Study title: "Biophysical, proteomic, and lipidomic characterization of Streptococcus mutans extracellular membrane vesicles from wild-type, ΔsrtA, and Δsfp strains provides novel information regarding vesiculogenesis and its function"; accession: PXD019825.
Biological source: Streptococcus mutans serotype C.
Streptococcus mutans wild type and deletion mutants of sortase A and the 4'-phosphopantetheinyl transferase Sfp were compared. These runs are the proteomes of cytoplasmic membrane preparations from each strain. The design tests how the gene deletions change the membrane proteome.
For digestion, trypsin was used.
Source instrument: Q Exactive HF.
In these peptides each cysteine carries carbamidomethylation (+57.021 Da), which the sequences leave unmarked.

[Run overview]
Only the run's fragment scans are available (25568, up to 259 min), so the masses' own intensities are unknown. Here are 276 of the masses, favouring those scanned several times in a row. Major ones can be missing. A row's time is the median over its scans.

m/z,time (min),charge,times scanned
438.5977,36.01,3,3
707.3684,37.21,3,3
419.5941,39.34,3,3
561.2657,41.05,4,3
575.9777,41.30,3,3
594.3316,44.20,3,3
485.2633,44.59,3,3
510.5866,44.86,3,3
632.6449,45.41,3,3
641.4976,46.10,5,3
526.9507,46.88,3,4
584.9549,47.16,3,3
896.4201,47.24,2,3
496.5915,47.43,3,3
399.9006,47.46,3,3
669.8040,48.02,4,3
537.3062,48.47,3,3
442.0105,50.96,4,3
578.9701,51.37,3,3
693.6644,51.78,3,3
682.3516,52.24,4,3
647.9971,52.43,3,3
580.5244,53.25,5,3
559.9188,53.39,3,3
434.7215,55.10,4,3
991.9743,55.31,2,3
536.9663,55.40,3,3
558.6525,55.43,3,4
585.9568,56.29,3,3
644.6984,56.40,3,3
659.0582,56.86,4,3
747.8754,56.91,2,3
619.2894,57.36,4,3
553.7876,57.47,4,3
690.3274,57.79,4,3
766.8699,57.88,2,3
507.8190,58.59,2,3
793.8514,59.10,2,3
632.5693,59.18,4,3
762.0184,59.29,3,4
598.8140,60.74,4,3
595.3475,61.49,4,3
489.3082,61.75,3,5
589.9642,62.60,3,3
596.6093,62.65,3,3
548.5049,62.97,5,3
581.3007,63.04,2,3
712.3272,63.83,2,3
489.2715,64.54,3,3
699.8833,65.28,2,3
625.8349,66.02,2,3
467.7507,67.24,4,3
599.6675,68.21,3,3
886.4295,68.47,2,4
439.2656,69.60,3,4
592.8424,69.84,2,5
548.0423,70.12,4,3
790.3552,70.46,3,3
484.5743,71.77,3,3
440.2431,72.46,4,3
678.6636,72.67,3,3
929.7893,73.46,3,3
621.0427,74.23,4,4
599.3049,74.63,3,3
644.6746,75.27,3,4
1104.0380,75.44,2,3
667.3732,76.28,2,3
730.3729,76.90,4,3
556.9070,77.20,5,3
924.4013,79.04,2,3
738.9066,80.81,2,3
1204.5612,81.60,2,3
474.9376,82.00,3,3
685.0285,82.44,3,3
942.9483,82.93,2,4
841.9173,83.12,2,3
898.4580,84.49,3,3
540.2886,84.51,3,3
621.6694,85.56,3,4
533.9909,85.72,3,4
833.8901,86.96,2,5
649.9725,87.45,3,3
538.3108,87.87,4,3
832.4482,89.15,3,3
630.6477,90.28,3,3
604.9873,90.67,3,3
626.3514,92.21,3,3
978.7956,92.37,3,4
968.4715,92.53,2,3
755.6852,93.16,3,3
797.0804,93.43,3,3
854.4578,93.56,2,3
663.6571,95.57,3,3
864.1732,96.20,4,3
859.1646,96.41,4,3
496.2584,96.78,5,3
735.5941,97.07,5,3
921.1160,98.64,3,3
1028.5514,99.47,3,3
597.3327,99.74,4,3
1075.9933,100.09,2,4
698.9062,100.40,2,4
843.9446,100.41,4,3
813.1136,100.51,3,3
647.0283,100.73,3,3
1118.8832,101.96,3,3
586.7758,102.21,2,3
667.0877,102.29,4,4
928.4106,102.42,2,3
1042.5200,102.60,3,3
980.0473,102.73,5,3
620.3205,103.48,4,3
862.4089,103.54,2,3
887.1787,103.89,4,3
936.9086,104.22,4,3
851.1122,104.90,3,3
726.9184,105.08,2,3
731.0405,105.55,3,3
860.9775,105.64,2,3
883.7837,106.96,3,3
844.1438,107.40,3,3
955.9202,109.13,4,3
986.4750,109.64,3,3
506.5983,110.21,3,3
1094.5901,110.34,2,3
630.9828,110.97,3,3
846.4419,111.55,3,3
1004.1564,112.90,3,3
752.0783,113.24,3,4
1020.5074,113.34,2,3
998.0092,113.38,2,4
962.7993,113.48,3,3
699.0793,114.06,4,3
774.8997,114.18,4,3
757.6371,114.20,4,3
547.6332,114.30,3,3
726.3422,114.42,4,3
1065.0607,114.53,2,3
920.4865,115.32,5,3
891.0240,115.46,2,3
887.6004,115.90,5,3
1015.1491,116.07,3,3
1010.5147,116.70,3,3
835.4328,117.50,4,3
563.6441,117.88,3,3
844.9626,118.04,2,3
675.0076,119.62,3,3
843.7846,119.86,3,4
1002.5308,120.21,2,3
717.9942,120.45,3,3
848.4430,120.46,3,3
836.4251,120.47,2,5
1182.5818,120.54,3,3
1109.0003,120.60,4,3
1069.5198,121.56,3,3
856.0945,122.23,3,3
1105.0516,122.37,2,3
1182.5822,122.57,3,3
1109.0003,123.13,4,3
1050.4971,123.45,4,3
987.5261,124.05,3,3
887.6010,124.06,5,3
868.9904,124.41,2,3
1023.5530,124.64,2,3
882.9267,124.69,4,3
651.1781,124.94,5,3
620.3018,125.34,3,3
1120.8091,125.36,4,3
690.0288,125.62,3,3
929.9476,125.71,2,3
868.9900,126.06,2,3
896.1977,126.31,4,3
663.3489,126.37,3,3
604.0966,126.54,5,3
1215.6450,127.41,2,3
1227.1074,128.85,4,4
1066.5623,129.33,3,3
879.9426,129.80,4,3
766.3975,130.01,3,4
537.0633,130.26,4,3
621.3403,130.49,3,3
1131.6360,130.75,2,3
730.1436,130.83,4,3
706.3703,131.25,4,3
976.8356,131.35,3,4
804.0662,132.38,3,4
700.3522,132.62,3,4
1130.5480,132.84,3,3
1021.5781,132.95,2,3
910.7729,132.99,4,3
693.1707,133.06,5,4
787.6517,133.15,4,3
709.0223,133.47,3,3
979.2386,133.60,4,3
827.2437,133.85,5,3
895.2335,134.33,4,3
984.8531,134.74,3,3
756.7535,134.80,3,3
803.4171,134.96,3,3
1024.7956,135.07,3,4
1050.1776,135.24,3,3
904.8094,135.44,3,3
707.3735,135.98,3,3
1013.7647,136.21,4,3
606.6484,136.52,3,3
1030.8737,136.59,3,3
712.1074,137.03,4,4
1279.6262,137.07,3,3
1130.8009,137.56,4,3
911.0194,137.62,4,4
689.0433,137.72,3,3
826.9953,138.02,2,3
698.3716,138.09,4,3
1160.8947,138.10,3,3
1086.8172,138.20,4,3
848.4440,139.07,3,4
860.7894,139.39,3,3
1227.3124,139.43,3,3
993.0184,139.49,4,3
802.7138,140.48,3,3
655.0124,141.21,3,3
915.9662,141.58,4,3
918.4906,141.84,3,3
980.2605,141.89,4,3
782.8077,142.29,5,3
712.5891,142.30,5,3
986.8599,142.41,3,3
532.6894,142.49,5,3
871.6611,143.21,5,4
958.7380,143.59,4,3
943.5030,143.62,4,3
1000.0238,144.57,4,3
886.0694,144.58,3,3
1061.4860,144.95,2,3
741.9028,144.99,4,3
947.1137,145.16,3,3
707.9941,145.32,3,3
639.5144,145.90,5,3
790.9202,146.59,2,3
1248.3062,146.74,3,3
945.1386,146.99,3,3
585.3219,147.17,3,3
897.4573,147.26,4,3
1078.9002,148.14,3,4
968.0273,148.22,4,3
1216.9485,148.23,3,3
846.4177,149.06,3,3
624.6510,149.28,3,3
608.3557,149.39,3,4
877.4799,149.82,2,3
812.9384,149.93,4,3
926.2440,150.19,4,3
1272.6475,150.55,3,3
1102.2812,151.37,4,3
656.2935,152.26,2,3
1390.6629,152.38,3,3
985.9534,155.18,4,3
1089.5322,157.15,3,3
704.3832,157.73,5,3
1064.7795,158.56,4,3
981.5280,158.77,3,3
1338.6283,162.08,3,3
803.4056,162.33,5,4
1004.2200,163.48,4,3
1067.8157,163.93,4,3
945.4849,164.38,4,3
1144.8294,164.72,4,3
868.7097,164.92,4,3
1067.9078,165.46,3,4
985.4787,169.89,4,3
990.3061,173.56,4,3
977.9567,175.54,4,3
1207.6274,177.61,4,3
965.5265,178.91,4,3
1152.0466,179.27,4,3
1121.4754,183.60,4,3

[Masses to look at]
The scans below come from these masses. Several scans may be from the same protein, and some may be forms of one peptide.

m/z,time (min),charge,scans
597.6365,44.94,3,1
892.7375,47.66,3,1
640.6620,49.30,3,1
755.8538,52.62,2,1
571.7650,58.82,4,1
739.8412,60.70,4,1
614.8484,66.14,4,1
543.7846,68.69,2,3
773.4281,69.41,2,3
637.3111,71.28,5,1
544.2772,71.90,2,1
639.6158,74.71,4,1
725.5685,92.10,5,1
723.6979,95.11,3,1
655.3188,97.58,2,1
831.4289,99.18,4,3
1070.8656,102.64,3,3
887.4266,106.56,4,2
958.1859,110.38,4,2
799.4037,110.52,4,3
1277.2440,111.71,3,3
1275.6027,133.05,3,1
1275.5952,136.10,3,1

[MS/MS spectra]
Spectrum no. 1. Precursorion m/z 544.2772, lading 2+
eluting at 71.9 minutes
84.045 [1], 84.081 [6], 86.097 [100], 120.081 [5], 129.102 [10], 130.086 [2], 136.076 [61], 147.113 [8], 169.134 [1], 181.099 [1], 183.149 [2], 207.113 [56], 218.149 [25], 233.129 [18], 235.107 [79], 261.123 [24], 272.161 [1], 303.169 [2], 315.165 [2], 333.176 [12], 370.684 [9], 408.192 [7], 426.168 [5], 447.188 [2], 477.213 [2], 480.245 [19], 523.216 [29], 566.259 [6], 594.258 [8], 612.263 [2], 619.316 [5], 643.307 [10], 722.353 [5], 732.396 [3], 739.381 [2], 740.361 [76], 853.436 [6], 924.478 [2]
Leading candidate: YAIPYFN(+0.98)AK (prob. 0.99)
What each peak is: immonium K-17 = 84.08; immonium L/I = 86.10; immonium F = 120.08; y1-18 = 129.10; y1-17 = 130.09; immonium Y = 136.08; y1 = 147.11; a2 = 207.11; y2 = 218.15; internal PY-28 = 233.13; b2 = 235.11; internal PY = 261.12; y3-18 = 315.17; y3 = 333.18; y6(2+) = 370.68; internal PYF = 408.19; internal YFN(+0.98) = 426.17; y4 = 480.25; internal PYFN(+0.98) = 523.22; internal PYFN(+0.98)A = 594.26; y5 = 643.31; y6 = 740.36; y7 = 853.44; y8 = 924.48

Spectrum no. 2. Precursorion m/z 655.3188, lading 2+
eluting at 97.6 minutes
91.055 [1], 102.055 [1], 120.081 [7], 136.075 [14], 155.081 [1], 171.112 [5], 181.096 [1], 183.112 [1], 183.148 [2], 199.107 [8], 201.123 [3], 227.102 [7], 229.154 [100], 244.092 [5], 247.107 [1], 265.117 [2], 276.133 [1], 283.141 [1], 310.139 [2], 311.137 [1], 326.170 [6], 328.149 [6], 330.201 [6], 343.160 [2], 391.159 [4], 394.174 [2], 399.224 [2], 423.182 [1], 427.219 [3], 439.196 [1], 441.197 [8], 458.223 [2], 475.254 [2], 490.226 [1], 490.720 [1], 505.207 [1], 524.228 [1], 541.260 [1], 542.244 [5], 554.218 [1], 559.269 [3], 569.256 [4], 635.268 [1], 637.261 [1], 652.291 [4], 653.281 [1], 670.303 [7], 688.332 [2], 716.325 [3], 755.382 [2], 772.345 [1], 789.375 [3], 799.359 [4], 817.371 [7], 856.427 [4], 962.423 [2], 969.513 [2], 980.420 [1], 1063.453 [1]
Leading candidate: TPEVDQFYTPL (prob. 0.99)
What each peak is: immonium E = 102.06; immonium F = 120.08; immonium Y = 136.08; a2 = 171.11; b2-18 = 181.10; b2 = 199.11; internal PE = 227.10; y2 = 229.15; internal DQ = 244.09; internal YT-18 = 247.11; internal YT = 265.12; internal QF = 276.13; internal FY-28 = 283.14; b3-18 = 310.14; internal FY = 311.14; internal PEV = 326.17; b3 = 328.15; y3 = 330.20; internal VDQ = 343.16; internal DQF = 391.16; a4 = 399.22; b4 = 427.22; internal QFY = 439.20; internal PEVD = 441.20; y4-18 = 475.25; internal VDQF = 490.23; b5-18 = 524.23; b5 = 542.24; internal PEVDQ = 569.26; b6-18 = 652.29; b6-17 = 653.28; b6 = 670.30; internal PEVDQF = 716.33; a7 = 789.38; b7-18 = 799.36; b7 = 817.37; b8-18 = 962.42

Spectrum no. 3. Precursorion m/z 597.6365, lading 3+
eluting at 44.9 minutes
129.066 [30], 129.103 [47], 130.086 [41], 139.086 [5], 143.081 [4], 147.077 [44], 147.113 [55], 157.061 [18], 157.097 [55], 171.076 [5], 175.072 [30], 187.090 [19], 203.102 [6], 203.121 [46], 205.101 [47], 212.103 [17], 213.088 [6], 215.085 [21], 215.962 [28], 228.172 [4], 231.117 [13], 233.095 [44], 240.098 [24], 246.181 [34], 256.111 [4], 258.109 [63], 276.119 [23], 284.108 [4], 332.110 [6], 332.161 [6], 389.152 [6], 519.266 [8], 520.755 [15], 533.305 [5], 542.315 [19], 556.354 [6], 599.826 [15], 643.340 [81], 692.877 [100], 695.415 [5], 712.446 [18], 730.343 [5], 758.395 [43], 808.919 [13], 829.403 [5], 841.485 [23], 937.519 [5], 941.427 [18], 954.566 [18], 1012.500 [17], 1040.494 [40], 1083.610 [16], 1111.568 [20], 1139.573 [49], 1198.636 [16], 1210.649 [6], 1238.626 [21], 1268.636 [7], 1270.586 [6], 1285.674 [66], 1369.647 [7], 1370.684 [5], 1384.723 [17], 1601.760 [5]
Leading candidate: SSTMVSDELERPNVVK (prob. 0.99)
What each peak is: y1-18 = 129.10; y1-17 = 130.09; a2 = 147.08; y1 = 147.11; b2-18 = 157.06; b2 = 175.07; internal MV-28 = 203.12; internal TM-28 = 205.10; internal PN = 212.10; internal TM-18 = 215.09; y2-18 = 228.17; internal MV = 231.12; internal TM = 233.10; y2 = 246.18; b3-18 = 258.11; b3 = 276.12; internal SDE = 332.11; internal TMV = 332.16; b4-18 = 389.15; y9-18(2+) = 533.31; y9(2+) = 542.32; y10(2+) = 599.83; y11(2+) = 643.34; y12(2+) = 692.88; y6-17 = 695.42; y6 = 712.45; y13(2+) = 758.40; y14(2+) = 808.92; y7 = 841.49; y8 = 954.57; y9 = 1083.61; y10 = 1198.64; y11-17 = 1268.64; y11 = 1285.67; y12 = 1384.72

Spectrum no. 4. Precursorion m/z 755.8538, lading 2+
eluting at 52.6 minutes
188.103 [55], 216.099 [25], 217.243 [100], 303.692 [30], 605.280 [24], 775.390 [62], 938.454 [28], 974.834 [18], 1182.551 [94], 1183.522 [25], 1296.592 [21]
Leading candidate: NTIDEYGLTEQ(+0.98)AR (prob. 0.85)
What each peak is: a2 = 188.10; b2 = 216.10; y5 = 605.28; y7 = 775.39; y8 = 938.45; y10 = 1182.55

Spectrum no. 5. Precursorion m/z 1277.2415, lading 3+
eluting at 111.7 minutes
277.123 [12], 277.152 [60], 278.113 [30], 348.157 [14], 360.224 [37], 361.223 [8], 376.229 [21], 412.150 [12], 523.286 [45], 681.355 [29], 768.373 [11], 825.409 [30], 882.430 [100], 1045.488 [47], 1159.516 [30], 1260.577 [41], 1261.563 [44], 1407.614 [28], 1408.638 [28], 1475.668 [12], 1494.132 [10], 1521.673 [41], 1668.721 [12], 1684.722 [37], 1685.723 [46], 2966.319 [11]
Leading candidate: YLVFEASTGTENYQGEDQIYNFTNYGGSSAYNVK (prob. 0.90)
What each peak is: b2 = 277.15; internal NY = 278.11; internal FEA = 348.16; y3 = 360.22; b3 = 376.23; b4 = 523.29; y6 = 681.36; y8 = 825.41; y9 = 882.43; y10 = 1045.49; y11 = 1159.52; y12 = 1260.58; b13 = 1475.67; y14 = 1521.67

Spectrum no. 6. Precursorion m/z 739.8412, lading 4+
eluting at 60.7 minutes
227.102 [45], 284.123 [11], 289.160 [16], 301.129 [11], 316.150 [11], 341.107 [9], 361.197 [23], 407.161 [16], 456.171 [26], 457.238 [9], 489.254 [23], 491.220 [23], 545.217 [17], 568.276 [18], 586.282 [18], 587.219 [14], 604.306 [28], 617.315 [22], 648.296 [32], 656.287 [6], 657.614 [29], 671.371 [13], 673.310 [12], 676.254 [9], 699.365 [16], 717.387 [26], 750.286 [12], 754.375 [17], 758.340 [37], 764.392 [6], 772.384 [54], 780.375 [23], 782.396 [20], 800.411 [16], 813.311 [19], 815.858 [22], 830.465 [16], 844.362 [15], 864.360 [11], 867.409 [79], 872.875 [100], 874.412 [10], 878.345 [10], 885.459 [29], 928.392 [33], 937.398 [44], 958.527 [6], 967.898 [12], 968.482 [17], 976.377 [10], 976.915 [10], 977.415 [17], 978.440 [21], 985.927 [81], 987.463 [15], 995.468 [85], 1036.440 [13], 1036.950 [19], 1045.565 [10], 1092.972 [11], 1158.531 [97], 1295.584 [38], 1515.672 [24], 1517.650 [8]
Leading candidate: SVENDKVLTPEGGDGYHYQSYQQWR (prob. 0.99)
What each peak is: internal PE = 227.10; internal PEG = 284.12; internal YH = 301.13; b3 = 316.15; y2 = 361.20; internal PEGGD = 456.17; internal NDKV = 457.24; y3 = 489.25; b5 = 545.22; y4 = 617.32; y9(2+) = 648.30; b6-17 = 656.29; y16(3+) = 657.61; b6 = 673.31; b7-18 = 754.38; y11(2+) = 758.34; b7 = 772.38; y5 = 780.38; y12(2+) = 815.86; y13(2+) = 844.36; y14-17(2+) = 864.36; y6 = 867.41; y14(2+) = 872.88; b8 = 885.46; y15-18(2+) = 928.39; y15(2+) = 937.40; y16-18(2+) = 976.92; y16-17(2+) = 977.42; y7-17 = 978.44; y16(2+) = 985.93; y7 = 995.47; y17(2+) = 1036.44; b19-17(2+) = 1036.95; y18(2+) = 1092.97; y8 = 1158.53; y9 = 1295.58; y11 = 1515.67

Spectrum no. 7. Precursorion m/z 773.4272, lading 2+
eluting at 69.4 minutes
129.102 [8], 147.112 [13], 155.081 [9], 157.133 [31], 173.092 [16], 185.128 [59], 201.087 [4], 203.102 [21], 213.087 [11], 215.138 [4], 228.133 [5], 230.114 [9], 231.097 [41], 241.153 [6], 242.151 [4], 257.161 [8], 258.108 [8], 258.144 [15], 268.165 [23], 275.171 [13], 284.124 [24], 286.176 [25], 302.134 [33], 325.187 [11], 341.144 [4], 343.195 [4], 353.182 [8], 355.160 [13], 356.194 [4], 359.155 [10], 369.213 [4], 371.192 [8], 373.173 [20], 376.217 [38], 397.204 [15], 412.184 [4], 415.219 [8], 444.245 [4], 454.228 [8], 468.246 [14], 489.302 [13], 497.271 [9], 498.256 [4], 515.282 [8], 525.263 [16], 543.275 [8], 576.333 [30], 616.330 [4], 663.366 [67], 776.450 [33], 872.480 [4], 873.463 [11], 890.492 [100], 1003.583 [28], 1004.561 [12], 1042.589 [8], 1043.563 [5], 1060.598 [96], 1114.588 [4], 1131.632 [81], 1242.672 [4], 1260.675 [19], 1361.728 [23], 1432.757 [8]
Leading candidate: IATEAGINLSSLTQK (prob. 0.99)
What each peak is: y1-18 = 129.10; y1 = 147.11; internal AT-18 = 155.08; a2 = 157.13; internal AT = 173.09; b2 = 185.13; internal EA = 201.09; internal TE-28 = 203.10; internal TE-18 = 213.09; internal LT = 215.14; internal IN = 228.13; internal TQ = 230.11; internal TE = 231.10; internal AGI = 242.15; y2-18 = 257.16; internal EAG = 258.11; y2-17 = 258.14; b3-18 = 268.17; y2 = 275.17; internal ATE-18 = 284.12; b3 = 286.18; internal ATE = 302.13; internal LTQ-18 = 325.19; internal LTQ = 343.20; internal AGIN = 356.19; internal TEAG = 359.16; internal EAGI = 371.19; internal ATEA = 373.17; y3 = 376.22; b4-18 = 397.20; b4 = 415.22; b5-18 = 468.25; y4 = 489.30; a6 = 515.28; b6-18 = 525.26; b6 = 543.28; y5 = 576.33; y6 = 663.37; y7 = 776.45; y8-18 = 872.48; y8-17 = 873.46; y8 = 890.49; y9 = 1003.58; y10-18 = 1042.59; y10-17 = 1043.56; y10 = 1060.60; y11 = 1131.63; y12-18 = 1242.67; y12 = 1260.68; y13 = 1361.73; y14 = 1432.76

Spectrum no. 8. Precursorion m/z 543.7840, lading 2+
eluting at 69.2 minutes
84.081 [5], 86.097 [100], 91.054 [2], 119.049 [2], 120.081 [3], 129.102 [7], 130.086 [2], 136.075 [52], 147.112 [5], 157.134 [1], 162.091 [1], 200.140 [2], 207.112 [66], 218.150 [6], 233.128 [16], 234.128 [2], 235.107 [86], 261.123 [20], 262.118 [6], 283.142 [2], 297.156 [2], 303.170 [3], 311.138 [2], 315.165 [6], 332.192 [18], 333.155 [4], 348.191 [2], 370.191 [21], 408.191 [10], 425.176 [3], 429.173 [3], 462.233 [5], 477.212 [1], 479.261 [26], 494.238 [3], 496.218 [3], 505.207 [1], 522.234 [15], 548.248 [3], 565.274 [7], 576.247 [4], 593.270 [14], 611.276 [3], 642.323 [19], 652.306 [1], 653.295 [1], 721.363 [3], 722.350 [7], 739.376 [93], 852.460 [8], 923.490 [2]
Compared with scan 1, this peptide measures about 0.99 Da lighter. The peaks in common include scan 1's b2, y1 and y2. Moved by the same mass, divided by the ion's charge: scan 1's y3 to 332.19, y4 to 479.26, y5 to 642.32, y6 to 739.38, y6(2+) to 370.19.
Leading candidate: YAIPYFNAK (prob. 0.99)
What each peak is: immonium K-17 = 84.08; immonium L/I = 86.10; immonium F = 120.08; y1-18 = 129.10; y1-17 = 130.09; immonium Y = 136.08; y1 = 147.11; y2-18 = 200.14; a2 = 207.11; y2 = 218.15; internal PY-28 = 233.13; b2 = 235.11; internal PY = 261.12; internal FN = 262.12; internal YF-28 = 283.14; internal YF = 311.14; y3-17 = 315.17; y3 = 332.19; internal FNA = 333.16; b3 = 348.19; y6(2+) = 370.19; internal PYF = 408.19; y4-17 = 462.23; y4 = 479.26; internal YFNA = 496.22; internal PYFN = 522.23; internal PYFNA = 593.27; y5 = 642.32; y6-17 = 722.35; y6 = 739.38; y7 = 852.46; y8 = 923.49

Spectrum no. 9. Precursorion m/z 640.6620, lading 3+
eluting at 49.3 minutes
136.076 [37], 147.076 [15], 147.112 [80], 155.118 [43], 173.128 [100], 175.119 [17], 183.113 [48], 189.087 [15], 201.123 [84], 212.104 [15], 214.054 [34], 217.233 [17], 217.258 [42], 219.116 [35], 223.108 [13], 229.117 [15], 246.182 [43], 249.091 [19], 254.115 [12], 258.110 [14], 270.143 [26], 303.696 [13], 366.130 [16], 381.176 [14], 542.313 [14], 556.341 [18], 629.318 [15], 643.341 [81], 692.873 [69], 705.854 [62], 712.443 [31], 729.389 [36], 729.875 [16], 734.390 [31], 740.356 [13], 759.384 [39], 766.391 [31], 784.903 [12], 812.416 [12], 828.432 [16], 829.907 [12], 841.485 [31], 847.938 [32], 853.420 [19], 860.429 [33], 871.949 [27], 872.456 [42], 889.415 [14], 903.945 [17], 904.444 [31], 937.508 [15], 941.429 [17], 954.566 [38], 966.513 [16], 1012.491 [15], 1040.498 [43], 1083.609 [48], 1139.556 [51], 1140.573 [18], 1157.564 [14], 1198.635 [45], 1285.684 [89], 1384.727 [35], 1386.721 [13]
Relative to scan 3, this peptide measures about 129.08 Da heavier. Shared peaks include that scan's y8, y9, y9(2+), y10, y11, y11(2+), y12 and y12(2+).
Leading candidate: LSSTM(+15.99)VSDELERPNVVK (prob. 0.99)
What each peak is: y1 = 147.11; y3(2+) = 173.13; b2-18 = 183.11; internal ST = 189.09; b2 = 201.12; internal PN = 212.10; y2 = 246.18; internal TM(+15.99) = 249.09; b3-18 = 270.14; y9(2+) = 542.31; y5 = 556.34; y11(2+) = 643.34; y12(2+) = 692.87; y6 = 712.44; y13-64(2+) = 734.39; y13(2+) = 766.39; y15-64(2+) = 828.43; y7 = 841.49; y15(2+) = 860.43; y16-64(2+) = 871.95; y16-64(2+) 13C = 872.46; y16(2+) = 903.95; y16(2+) 13C = 904.44; y8 = 954.57; y9 = 1083.61; y10 = 1198.64; y11 = 1285.68; y12 = 1384.73

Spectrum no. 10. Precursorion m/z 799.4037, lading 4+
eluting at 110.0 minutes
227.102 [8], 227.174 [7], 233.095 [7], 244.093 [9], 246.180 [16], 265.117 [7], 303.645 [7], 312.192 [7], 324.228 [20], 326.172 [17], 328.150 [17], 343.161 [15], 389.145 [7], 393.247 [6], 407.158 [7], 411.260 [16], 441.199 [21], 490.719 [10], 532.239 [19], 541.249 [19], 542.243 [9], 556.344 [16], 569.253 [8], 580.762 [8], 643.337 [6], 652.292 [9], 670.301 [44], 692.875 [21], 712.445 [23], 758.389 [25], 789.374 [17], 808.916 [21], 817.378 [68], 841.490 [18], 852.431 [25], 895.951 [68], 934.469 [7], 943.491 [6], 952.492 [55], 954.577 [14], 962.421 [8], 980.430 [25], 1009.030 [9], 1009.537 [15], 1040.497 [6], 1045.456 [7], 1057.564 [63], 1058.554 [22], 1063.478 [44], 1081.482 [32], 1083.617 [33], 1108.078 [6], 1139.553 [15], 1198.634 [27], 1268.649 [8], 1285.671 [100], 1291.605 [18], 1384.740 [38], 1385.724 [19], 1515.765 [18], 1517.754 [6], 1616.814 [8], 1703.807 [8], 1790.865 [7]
Compared with scan 3, the neutral mass is about 1403.70 Da heavier. Recurring here: that scan's y9, y10, y11, y11(2+), y12, y12(2+), y13(2+) and y14(2+).
Leading candidate: TPEVDQFYTPLLSSTMVSDELERPNVVK (prob. 0.98)
What each peak is: internal PE = 227.10; internal LL = 227.17; internal TM = 233.10; internal DQ = 244.09; y2 = 246.18; internal YT = 265.12; internal TPL = 312.19; internal PLL = 324.23; internal PEV = 326.17; b3 = 328.15; internal VDQ = 343.16; internal SSTM = 407.16; internal PLLS = 411.26; internal PEVD = 441.20; b5 = 542.24; y5 = 556.34; internal PEVDQ = 569.25; y11(2+) = 643.34; b6-18 = 652.29; b6 = 670.30; y12(2+) = 692.88; y6 = 712.45; y13(2+) = 758.39; a7 = 789.37; y14(2+) = 808.92; b7 = 817.38; y7 = 841.49; y15(2+) = 852.43; y16(2+) = 895.95; y17-18(2+) = 943.49; y17(2+) = 952.49; y8 = 954.58; b8-18 = 962.42; b8 = 980.43; y18(2+) = 1009.03; y18(2+) 13C = 1009.54; y19(2+) = 1057.56; b9-18 = 1063.48; b9 = 1081.48; y9 = 1083.62; y20(2+) = 1108.08; y10 = 1198.63; y11-17 = 1268.65; y11 = 1285.67; b11 = 1291.61; y12 = 1384.74; y13 = 1515.77; y14 = 1616.81; y16 = 1790.87

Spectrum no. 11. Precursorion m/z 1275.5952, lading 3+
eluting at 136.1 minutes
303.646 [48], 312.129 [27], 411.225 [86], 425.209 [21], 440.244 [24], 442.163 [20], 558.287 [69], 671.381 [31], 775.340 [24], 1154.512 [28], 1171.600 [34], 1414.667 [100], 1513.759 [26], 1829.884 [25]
Leading candidate: NAGSIFGYNETPLTQEWSGSATVNEDGSLQLFYTK (prob. 0.60)
What each peak is: b4-18 = 312.13; y3 = 411.23; b5-18 = 425.21; y4 = 558.29; y5 = 671.38; b11 = 1154.51; y10 = 1171.60; y12 = 1414.67; y13 = 1513.76; y17 = 1829.88

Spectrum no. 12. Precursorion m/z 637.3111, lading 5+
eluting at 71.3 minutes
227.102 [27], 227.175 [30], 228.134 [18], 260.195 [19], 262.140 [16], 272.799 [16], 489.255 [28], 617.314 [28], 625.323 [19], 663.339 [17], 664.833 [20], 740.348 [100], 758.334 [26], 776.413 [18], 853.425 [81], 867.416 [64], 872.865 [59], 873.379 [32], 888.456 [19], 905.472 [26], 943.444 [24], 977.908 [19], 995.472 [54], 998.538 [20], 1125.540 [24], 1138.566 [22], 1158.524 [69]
Relative to scan 6, the neutral mass is about 226.18 Da heavier. Shared peaks include scan 6's y3, y4, y6, y7, y8, y11(2+) and y14(2+).
Leading candidate: ILSVENDKVLTPEGGDGYHYQSYQQWR (prob. 0.90)
What each peak is: internal PE = 227.10; b2 = 227.18; y3 = 489.26; y4 = 617.31; y11(2+) = 758.33; y6 = 867.42; y14(2+) = 872.87; y7 = 995.47; b9 = 998.54; y8 = 1158.52

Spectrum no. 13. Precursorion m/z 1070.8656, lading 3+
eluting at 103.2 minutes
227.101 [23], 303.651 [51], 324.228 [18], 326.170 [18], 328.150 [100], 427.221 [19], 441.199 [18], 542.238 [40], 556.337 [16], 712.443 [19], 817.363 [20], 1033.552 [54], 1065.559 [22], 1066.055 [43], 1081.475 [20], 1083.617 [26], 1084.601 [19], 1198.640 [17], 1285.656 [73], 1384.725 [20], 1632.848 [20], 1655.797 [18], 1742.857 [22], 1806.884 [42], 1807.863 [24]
Against scan 10, the neutral mass is about 15.99 Da heavier. Shared peaks include that scan's b7, b9, y5, y6, y9, y10, y11 and y12. Moved by the same mass, divided by the ion's charge: that scan's y16 to 1806.88, y19(2+) to 1065.56.
Leading candidate: TPEVDQFYTPLLSSTM(+15.99)VSDELERPNVVK (prob. 0.90)
What each peak is: internal PE = 227.10; internal PLL = 324.23; internal PEV = 326.17; b3 = 328.15; b4 = 427.22; internal PEVD = 441.20; b5 = 542.24; y5 = 556.34; y6 = 712.44; b7 = 817.36; y19-64(2+) = 1033.55; y19(2+) = 1065.56; y19(2+) 13C = 1066.06; b9 = 1081.48; y9 = 1083.62; y10 = 1198.64; y11 = 1285.66; y12 = 1384.73; y14 = 1632.85; y16 = 1806.88

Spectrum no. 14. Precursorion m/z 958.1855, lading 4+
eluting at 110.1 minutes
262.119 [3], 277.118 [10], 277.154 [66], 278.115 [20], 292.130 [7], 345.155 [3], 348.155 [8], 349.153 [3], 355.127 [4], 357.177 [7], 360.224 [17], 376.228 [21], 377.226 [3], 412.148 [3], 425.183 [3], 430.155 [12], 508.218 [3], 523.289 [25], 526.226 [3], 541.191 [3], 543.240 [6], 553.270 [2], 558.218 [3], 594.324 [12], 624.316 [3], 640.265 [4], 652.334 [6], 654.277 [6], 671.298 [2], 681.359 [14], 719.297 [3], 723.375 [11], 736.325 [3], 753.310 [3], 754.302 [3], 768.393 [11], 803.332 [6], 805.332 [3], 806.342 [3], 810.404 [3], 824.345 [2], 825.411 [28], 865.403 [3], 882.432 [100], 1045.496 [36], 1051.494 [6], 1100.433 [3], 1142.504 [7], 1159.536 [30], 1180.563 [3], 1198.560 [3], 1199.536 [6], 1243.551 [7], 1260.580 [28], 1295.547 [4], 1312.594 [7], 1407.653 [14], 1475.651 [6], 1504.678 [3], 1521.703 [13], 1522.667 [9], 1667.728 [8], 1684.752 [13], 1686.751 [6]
The same neutral mass as scan 5, in a different charge state, but 2 min earlier. Shared peaks include that scan's y3, y6, y8, y9, y10, y11, y12 and y14.
Leading candidate: YLVFEASTGTENYQGEDQIYNFTNYGGSSAYNVK (prob. 0.99)
What each peak is: internal NF = 262.12; internal FE = 277.12; b2 = 277.15; internal NY = 278.12; internal YQ = 292.13; internal FEA = 348.16; internal YQG = 349.15; internal DQI = 357.18; y3 = 360.22; b3 = 376.23; internal YNF = 425.18; internal QGED = 430.16; b4 = 523.29; internal YNFT = 526.23; y5 = 594.32; b5 = 652.33; y6 = 681.36; b6 = 723.38; y7 = 768.39; b7 = 810.40; y8 = 825.41; y9-17 = 865.40; y9 = 882.43; y10 = 1045.50; b10-18 = 1051.49; y11-17 = 1142.50; y11 = 1159.54; b11-18 = 1180.56; b11 = 1198.56; y12-17 = 1243.55; y12 = 1260.58; b12 = 1312.59; y13 = 1407.65; b13 = 1475.65; y14-17 = 1504.68; y14 = 1521.70; y15-17 = 1667.73; y15 = 1684.75

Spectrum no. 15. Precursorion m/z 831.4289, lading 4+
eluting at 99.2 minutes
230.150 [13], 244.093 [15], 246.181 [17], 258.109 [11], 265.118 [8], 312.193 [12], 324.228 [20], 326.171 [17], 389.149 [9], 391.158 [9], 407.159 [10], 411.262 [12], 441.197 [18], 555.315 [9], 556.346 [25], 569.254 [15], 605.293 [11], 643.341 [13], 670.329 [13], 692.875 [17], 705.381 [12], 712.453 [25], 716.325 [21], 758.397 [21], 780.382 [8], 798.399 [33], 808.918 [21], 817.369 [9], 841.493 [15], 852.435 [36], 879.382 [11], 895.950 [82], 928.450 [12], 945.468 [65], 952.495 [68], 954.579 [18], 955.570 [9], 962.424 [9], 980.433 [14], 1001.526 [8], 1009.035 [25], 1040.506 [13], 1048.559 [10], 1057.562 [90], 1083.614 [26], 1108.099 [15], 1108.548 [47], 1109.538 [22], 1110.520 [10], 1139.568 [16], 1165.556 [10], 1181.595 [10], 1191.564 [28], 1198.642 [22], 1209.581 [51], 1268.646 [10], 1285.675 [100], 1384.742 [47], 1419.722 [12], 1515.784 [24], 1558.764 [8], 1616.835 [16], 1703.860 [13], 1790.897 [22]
Compared with scan 10, this peptide measures about 128.10 Da heavier. Recurring here: that scan's y14, y14(2+), y15(2+), y16, y16(2+), y17(2+), y18(2+) and y19(2+). Shifted by that mass: scan 10's b6 to 798.40 (b7 here), b7 to 945.47 (b8 here), b9 to 1209.58 (b10 here), b11 to 1419.72 (b12 here).
Leading candidate: KTPEVDQFYTPLLSSTMVSDELERPNVVK (prob. 0.99)
What each peak is: b2 = 230.15; internal DQ = 244.09; y2 = 246.18; internal YT = 265.12; internal TPL = 312.19; internal PLL = 324.23; internal PEV = 326.17; internal SSTM = 407.16; internal PLLS = 411.26; internal PEVD = 441.20; b5 = 555.32; y5 = 556.35; internal PEVDQ = 569.25; b10(2+) = 605.29; y11(2+) = 643.34; y12(2+) = 692.88; y19(3+) = 705.38; y6 = 712.45; internal PEVDQF = 716.33; y13(2+) = 758.40; b7-18 = 780.38; b7 = 798.40; y14(2+) = 808.92; y7 = 841.49; y15(2+) = 852.44; y16(2+) = 895.95; b8-17 = 928.45; b8 = 945.47; y17(2+) = 952.50; y8 = 954.58; y18(2+) = 1009.04; y19-18(2+) = 1048.56; y19(2+) = 1057.56; y9 = 1083.61; b10-18 = 1191.56; y10 = 1198.64; b10 = 1209.58; y11-17 = 1268.65; y11 = 1285.68; y12 = 1384.74; b12 = 1419.72; y13 = 1515.78; y14 = 1616.84; y15 = 1703.86; y16 = 1790.90

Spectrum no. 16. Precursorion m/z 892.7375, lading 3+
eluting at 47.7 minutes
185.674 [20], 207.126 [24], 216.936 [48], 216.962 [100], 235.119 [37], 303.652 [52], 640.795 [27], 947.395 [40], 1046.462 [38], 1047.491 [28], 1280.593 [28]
Leading candidate: STFTGADNIAM(+15.99)RDPHVIEDENGDR (prob. 0.60)
What each peak is: y11(2+) = 640.80; y8 = 947.40; y9 = 1046.46; y11 = 1280.59

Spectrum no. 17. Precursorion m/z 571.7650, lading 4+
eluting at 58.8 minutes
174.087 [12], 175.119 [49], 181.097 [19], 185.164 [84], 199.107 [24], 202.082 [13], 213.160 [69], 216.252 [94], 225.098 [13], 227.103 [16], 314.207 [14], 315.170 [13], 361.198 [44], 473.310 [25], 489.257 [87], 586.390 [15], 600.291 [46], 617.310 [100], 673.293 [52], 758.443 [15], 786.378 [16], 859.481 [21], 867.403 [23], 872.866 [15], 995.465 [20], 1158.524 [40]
Against scan 6, the neutral mass is about 672.30 Da lighter. Shared peaks include scan 6's y2, y3, y4, y6, y7, y8 and y14(2+). Shifted by that mass: scan 6's b8 to 213.16 (b2 here).
Leading candidate: VLTPEGGDGYHYQSYQQWR (prob. 0.99)
What each peak is: y1 = 175.12; internal TP-18 = 181.10; a2 = 185.16; internal TP = 199.11; b2 = 213.16; internal PE = 227.10; b3 = 314.21; y2 = 361.20; y3 = 489.26; y4-17 = 600.29; y4 = 617.31; y6 = 867.40; y14(2+) = 872.87; y7 = 995.47; y8 = 1158.52

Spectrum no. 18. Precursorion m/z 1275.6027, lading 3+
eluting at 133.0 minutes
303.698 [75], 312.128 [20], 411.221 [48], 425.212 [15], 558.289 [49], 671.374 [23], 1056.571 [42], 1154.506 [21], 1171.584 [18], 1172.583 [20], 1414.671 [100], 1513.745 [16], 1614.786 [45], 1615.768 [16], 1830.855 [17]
Leading candidate: NAGSIFGYNETPLTQEWSGSATVNEDGSLQLFYTK (prob. 0.90)
What each peak is: b4-18 = 312.13; y3 = 411.22; b5-18 = 425.21; y4 = 558.29; y5 = 671.37; y9 = 1056.57; b11 = 1154.51; y10 = 1171.58; y10 13C = 1172.58; y12 = 1414.67; y13 = 1513.75; y14 = 1614.79

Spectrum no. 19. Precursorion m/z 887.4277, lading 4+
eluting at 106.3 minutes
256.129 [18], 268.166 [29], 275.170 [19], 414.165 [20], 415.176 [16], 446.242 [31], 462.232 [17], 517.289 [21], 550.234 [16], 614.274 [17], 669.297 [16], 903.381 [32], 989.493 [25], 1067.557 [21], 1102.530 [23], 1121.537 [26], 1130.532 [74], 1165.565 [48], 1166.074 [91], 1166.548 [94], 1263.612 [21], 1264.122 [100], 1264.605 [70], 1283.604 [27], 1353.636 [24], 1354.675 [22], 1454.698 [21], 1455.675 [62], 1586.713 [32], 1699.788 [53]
Leading candidate: TATYSYYAVPVAGSSDTLLMTAYMTN(+0.98)RNEVAGK (prob. 0.45) or TATYSYYAVPVAGSSDTLLMTAYMTNRN(+0.98)EVAGK (prob. 0.40)
Localization is not certain.
What each peak is (best match): b3-18 = 256.13; internal AVP = 268.17; y3 = 275.17; internal YSY = 414.17; b6-18 = 669.30; b8-18 = 903.38; y9 = 989.49; y10-18 = 1102.53; y21-18(2+) = 1121.54; y21(2+) = 1130.53; y22(2+) = 1166.07; y24(2+) = 1264.12; y11 = 1283.60; y13 = 1455.68; y14 = 1586.71; y15 = 1699.79

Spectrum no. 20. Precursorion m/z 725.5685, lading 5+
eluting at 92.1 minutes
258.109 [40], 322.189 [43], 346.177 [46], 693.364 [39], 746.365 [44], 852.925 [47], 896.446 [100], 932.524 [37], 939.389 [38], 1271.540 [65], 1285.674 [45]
Leading candidate: unassigned

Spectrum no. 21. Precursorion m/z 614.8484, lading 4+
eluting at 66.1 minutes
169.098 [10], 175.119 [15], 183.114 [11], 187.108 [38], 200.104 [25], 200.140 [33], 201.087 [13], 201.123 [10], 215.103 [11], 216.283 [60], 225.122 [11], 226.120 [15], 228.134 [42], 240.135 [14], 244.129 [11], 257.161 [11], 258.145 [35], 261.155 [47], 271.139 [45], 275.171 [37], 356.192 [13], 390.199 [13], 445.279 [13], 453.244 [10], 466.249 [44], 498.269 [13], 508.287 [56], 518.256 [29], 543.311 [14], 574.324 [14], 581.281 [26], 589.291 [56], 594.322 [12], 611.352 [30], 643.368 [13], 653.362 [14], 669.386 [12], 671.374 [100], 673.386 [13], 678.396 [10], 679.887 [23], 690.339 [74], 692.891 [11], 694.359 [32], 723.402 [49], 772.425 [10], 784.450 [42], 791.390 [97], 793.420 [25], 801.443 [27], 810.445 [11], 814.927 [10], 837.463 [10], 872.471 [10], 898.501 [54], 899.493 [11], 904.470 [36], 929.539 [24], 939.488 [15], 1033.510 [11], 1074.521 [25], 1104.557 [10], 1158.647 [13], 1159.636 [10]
Leading candidate: KIATEAGINLSSLTQKQVEALNK (prob. 0.99)
What each peak is: y2-17 = 244.13; y2 = 261.16; internal AGIN = 356.19; y4 = 445.28; b5 = 543.31; y5 = 574.32; b7-18 = 653.36; b7 = 671.37; y6 = 673.39; y12(2+) = 679.89; y13(2+) = 723.40; b8 = 784.45; y7 = 801.44; b9 = 898.50; y8 = 929.54; y10 = 1158.65

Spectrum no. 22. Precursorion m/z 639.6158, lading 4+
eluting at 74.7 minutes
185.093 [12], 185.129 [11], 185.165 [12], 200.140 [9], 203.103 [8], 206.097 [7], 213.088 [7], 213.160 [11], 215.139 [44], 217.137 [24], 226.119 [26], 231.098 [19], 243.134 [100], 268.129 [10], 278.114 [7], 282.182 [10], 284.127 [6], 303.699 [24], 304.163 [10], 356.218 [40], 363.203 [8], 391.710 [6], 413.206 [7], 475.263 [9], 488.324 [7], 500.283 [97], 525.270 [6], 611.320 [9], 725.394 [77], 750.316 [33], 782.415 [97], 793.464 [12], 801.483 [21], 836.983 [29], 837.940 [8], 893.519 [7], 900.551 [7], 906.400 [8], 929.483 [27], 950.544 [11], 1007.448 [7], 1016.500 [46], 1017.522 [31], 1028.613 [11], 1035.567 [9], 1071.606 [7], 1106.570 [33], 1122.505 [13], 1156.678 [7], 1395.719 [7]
Leading candidate: IATEAGINLSSLTQKQVEALNKVK (prob. 0.90)
What each peak is: b2 = 185.13; y4 = 488.32; b6-18 = 525.27; y14(2+) = 793.46; y7 = 801.48; y15(2+) = 836.98; y16(2+) = 893.52; y8 = 900.55; y17(2+) = 950.54; y9 = 1028.61

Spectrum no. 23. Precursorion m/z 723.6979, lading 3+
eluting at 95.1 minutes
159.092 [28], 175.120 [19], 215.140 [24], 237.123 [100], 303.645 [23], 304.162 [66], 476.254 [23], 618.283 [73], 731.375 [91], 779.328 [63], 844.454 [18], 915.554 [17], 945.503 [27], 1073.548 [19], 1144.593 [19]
Leading candidate: TYQEFDKIAQTLIAQDER (prob. 0.90)
What each peak is: y1 = 175.12; internal TL = 215.14; a2 = 237.12; y2 = 304.16; y5 = 618.28; y6 = 731.38; y7 = 844.45; y8 = 945.50; y9 = 1073.55; y10 = 1144.59

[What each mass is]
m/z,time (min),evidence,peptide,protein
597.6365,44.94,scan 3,SSTMVSDELERPNVVK,ftf
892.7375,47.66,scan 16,STFTGADNIAM(+15.99)RDPHVIEDENGDR (uncertain),"ftf, if the peptide is right"
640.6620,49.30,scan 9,LSSTM(+15.99)VSDELERPNVVK,ftf
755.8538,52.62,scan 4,NTIDEYGLTEQ(+0.98)AR,ftf
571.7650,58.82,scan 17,VLTPEGGDGYHYQSYQQWR,ftf
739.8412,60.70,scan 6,SVENDKVLTPEGGDGYHYQSYQQWR,ftf
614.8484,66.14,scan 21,KIATEAGINLSSLTQKQVEALNK,ftf
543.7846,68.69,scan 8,YAIPYFNAK,ftf
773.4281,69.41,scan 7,IATEAGINLSSLTQK,ftf
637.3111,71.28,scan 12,ILSVENDKVLTPEGGDGYHYQSYQQWR,ftf
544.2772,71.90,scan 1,YAIPYFN(+0.98)AK,ftf
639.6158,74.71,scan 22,IATEAGINLSSLTQKQVEALNKVK,ftf
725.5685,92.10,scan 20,unknown,-
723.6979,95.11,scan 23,TYQEFDKIAQTLIAQDER,ftf
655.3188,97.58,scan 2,TPEVDQFYTPL,ftf
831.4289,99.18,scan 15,KTPEVDQFYTPLLSSTMVSDELERPNVVK,ftf
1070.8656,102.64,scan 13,TPEVDQFYTPLLSSTM(+15.99)VSDELERPNVVK,ftf
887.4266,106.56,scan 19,TATYSYYAVPVAGSSDTLLMTAYMTN(+0.98)RNEVAGK (site uncertain),ftf
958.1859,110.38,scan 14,YLVFEASTGTENYQGEDQIYNFTNYGGSSAYNVK,ftf
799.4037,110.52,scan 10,TPEVDQFYTPLLSSTMVSDELERPNVVK,ftf
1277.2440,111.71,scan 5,YLVFEASTGTENYQGEDQIYNFTNYGGSSAYNVK,ftf
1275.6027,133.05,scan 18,NAGSIFGYNETPLTQEWSGSATVNEDGSLQLFYTK,ftf
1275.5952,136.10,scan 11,NAGSIFGYNETPLTQEWSGSATVNEDGSLQLFYTK (uncertain),"ftf, if the peptide is right"

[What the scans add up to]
- Scans 1, 2, 3, 4, 5, 6, 7, 8, 9, 10, 12, 13, 14, 15, 17, 18, 19, 21, 22 and 23: 17 peptides of Levansucrase (ftf, P11701). These scans cover residues 146-183, 195-221, 298-332, 361-387, 412-445, 477-505 and 572-604 of its 795 residues. Scans 11 and 16 may belong here too.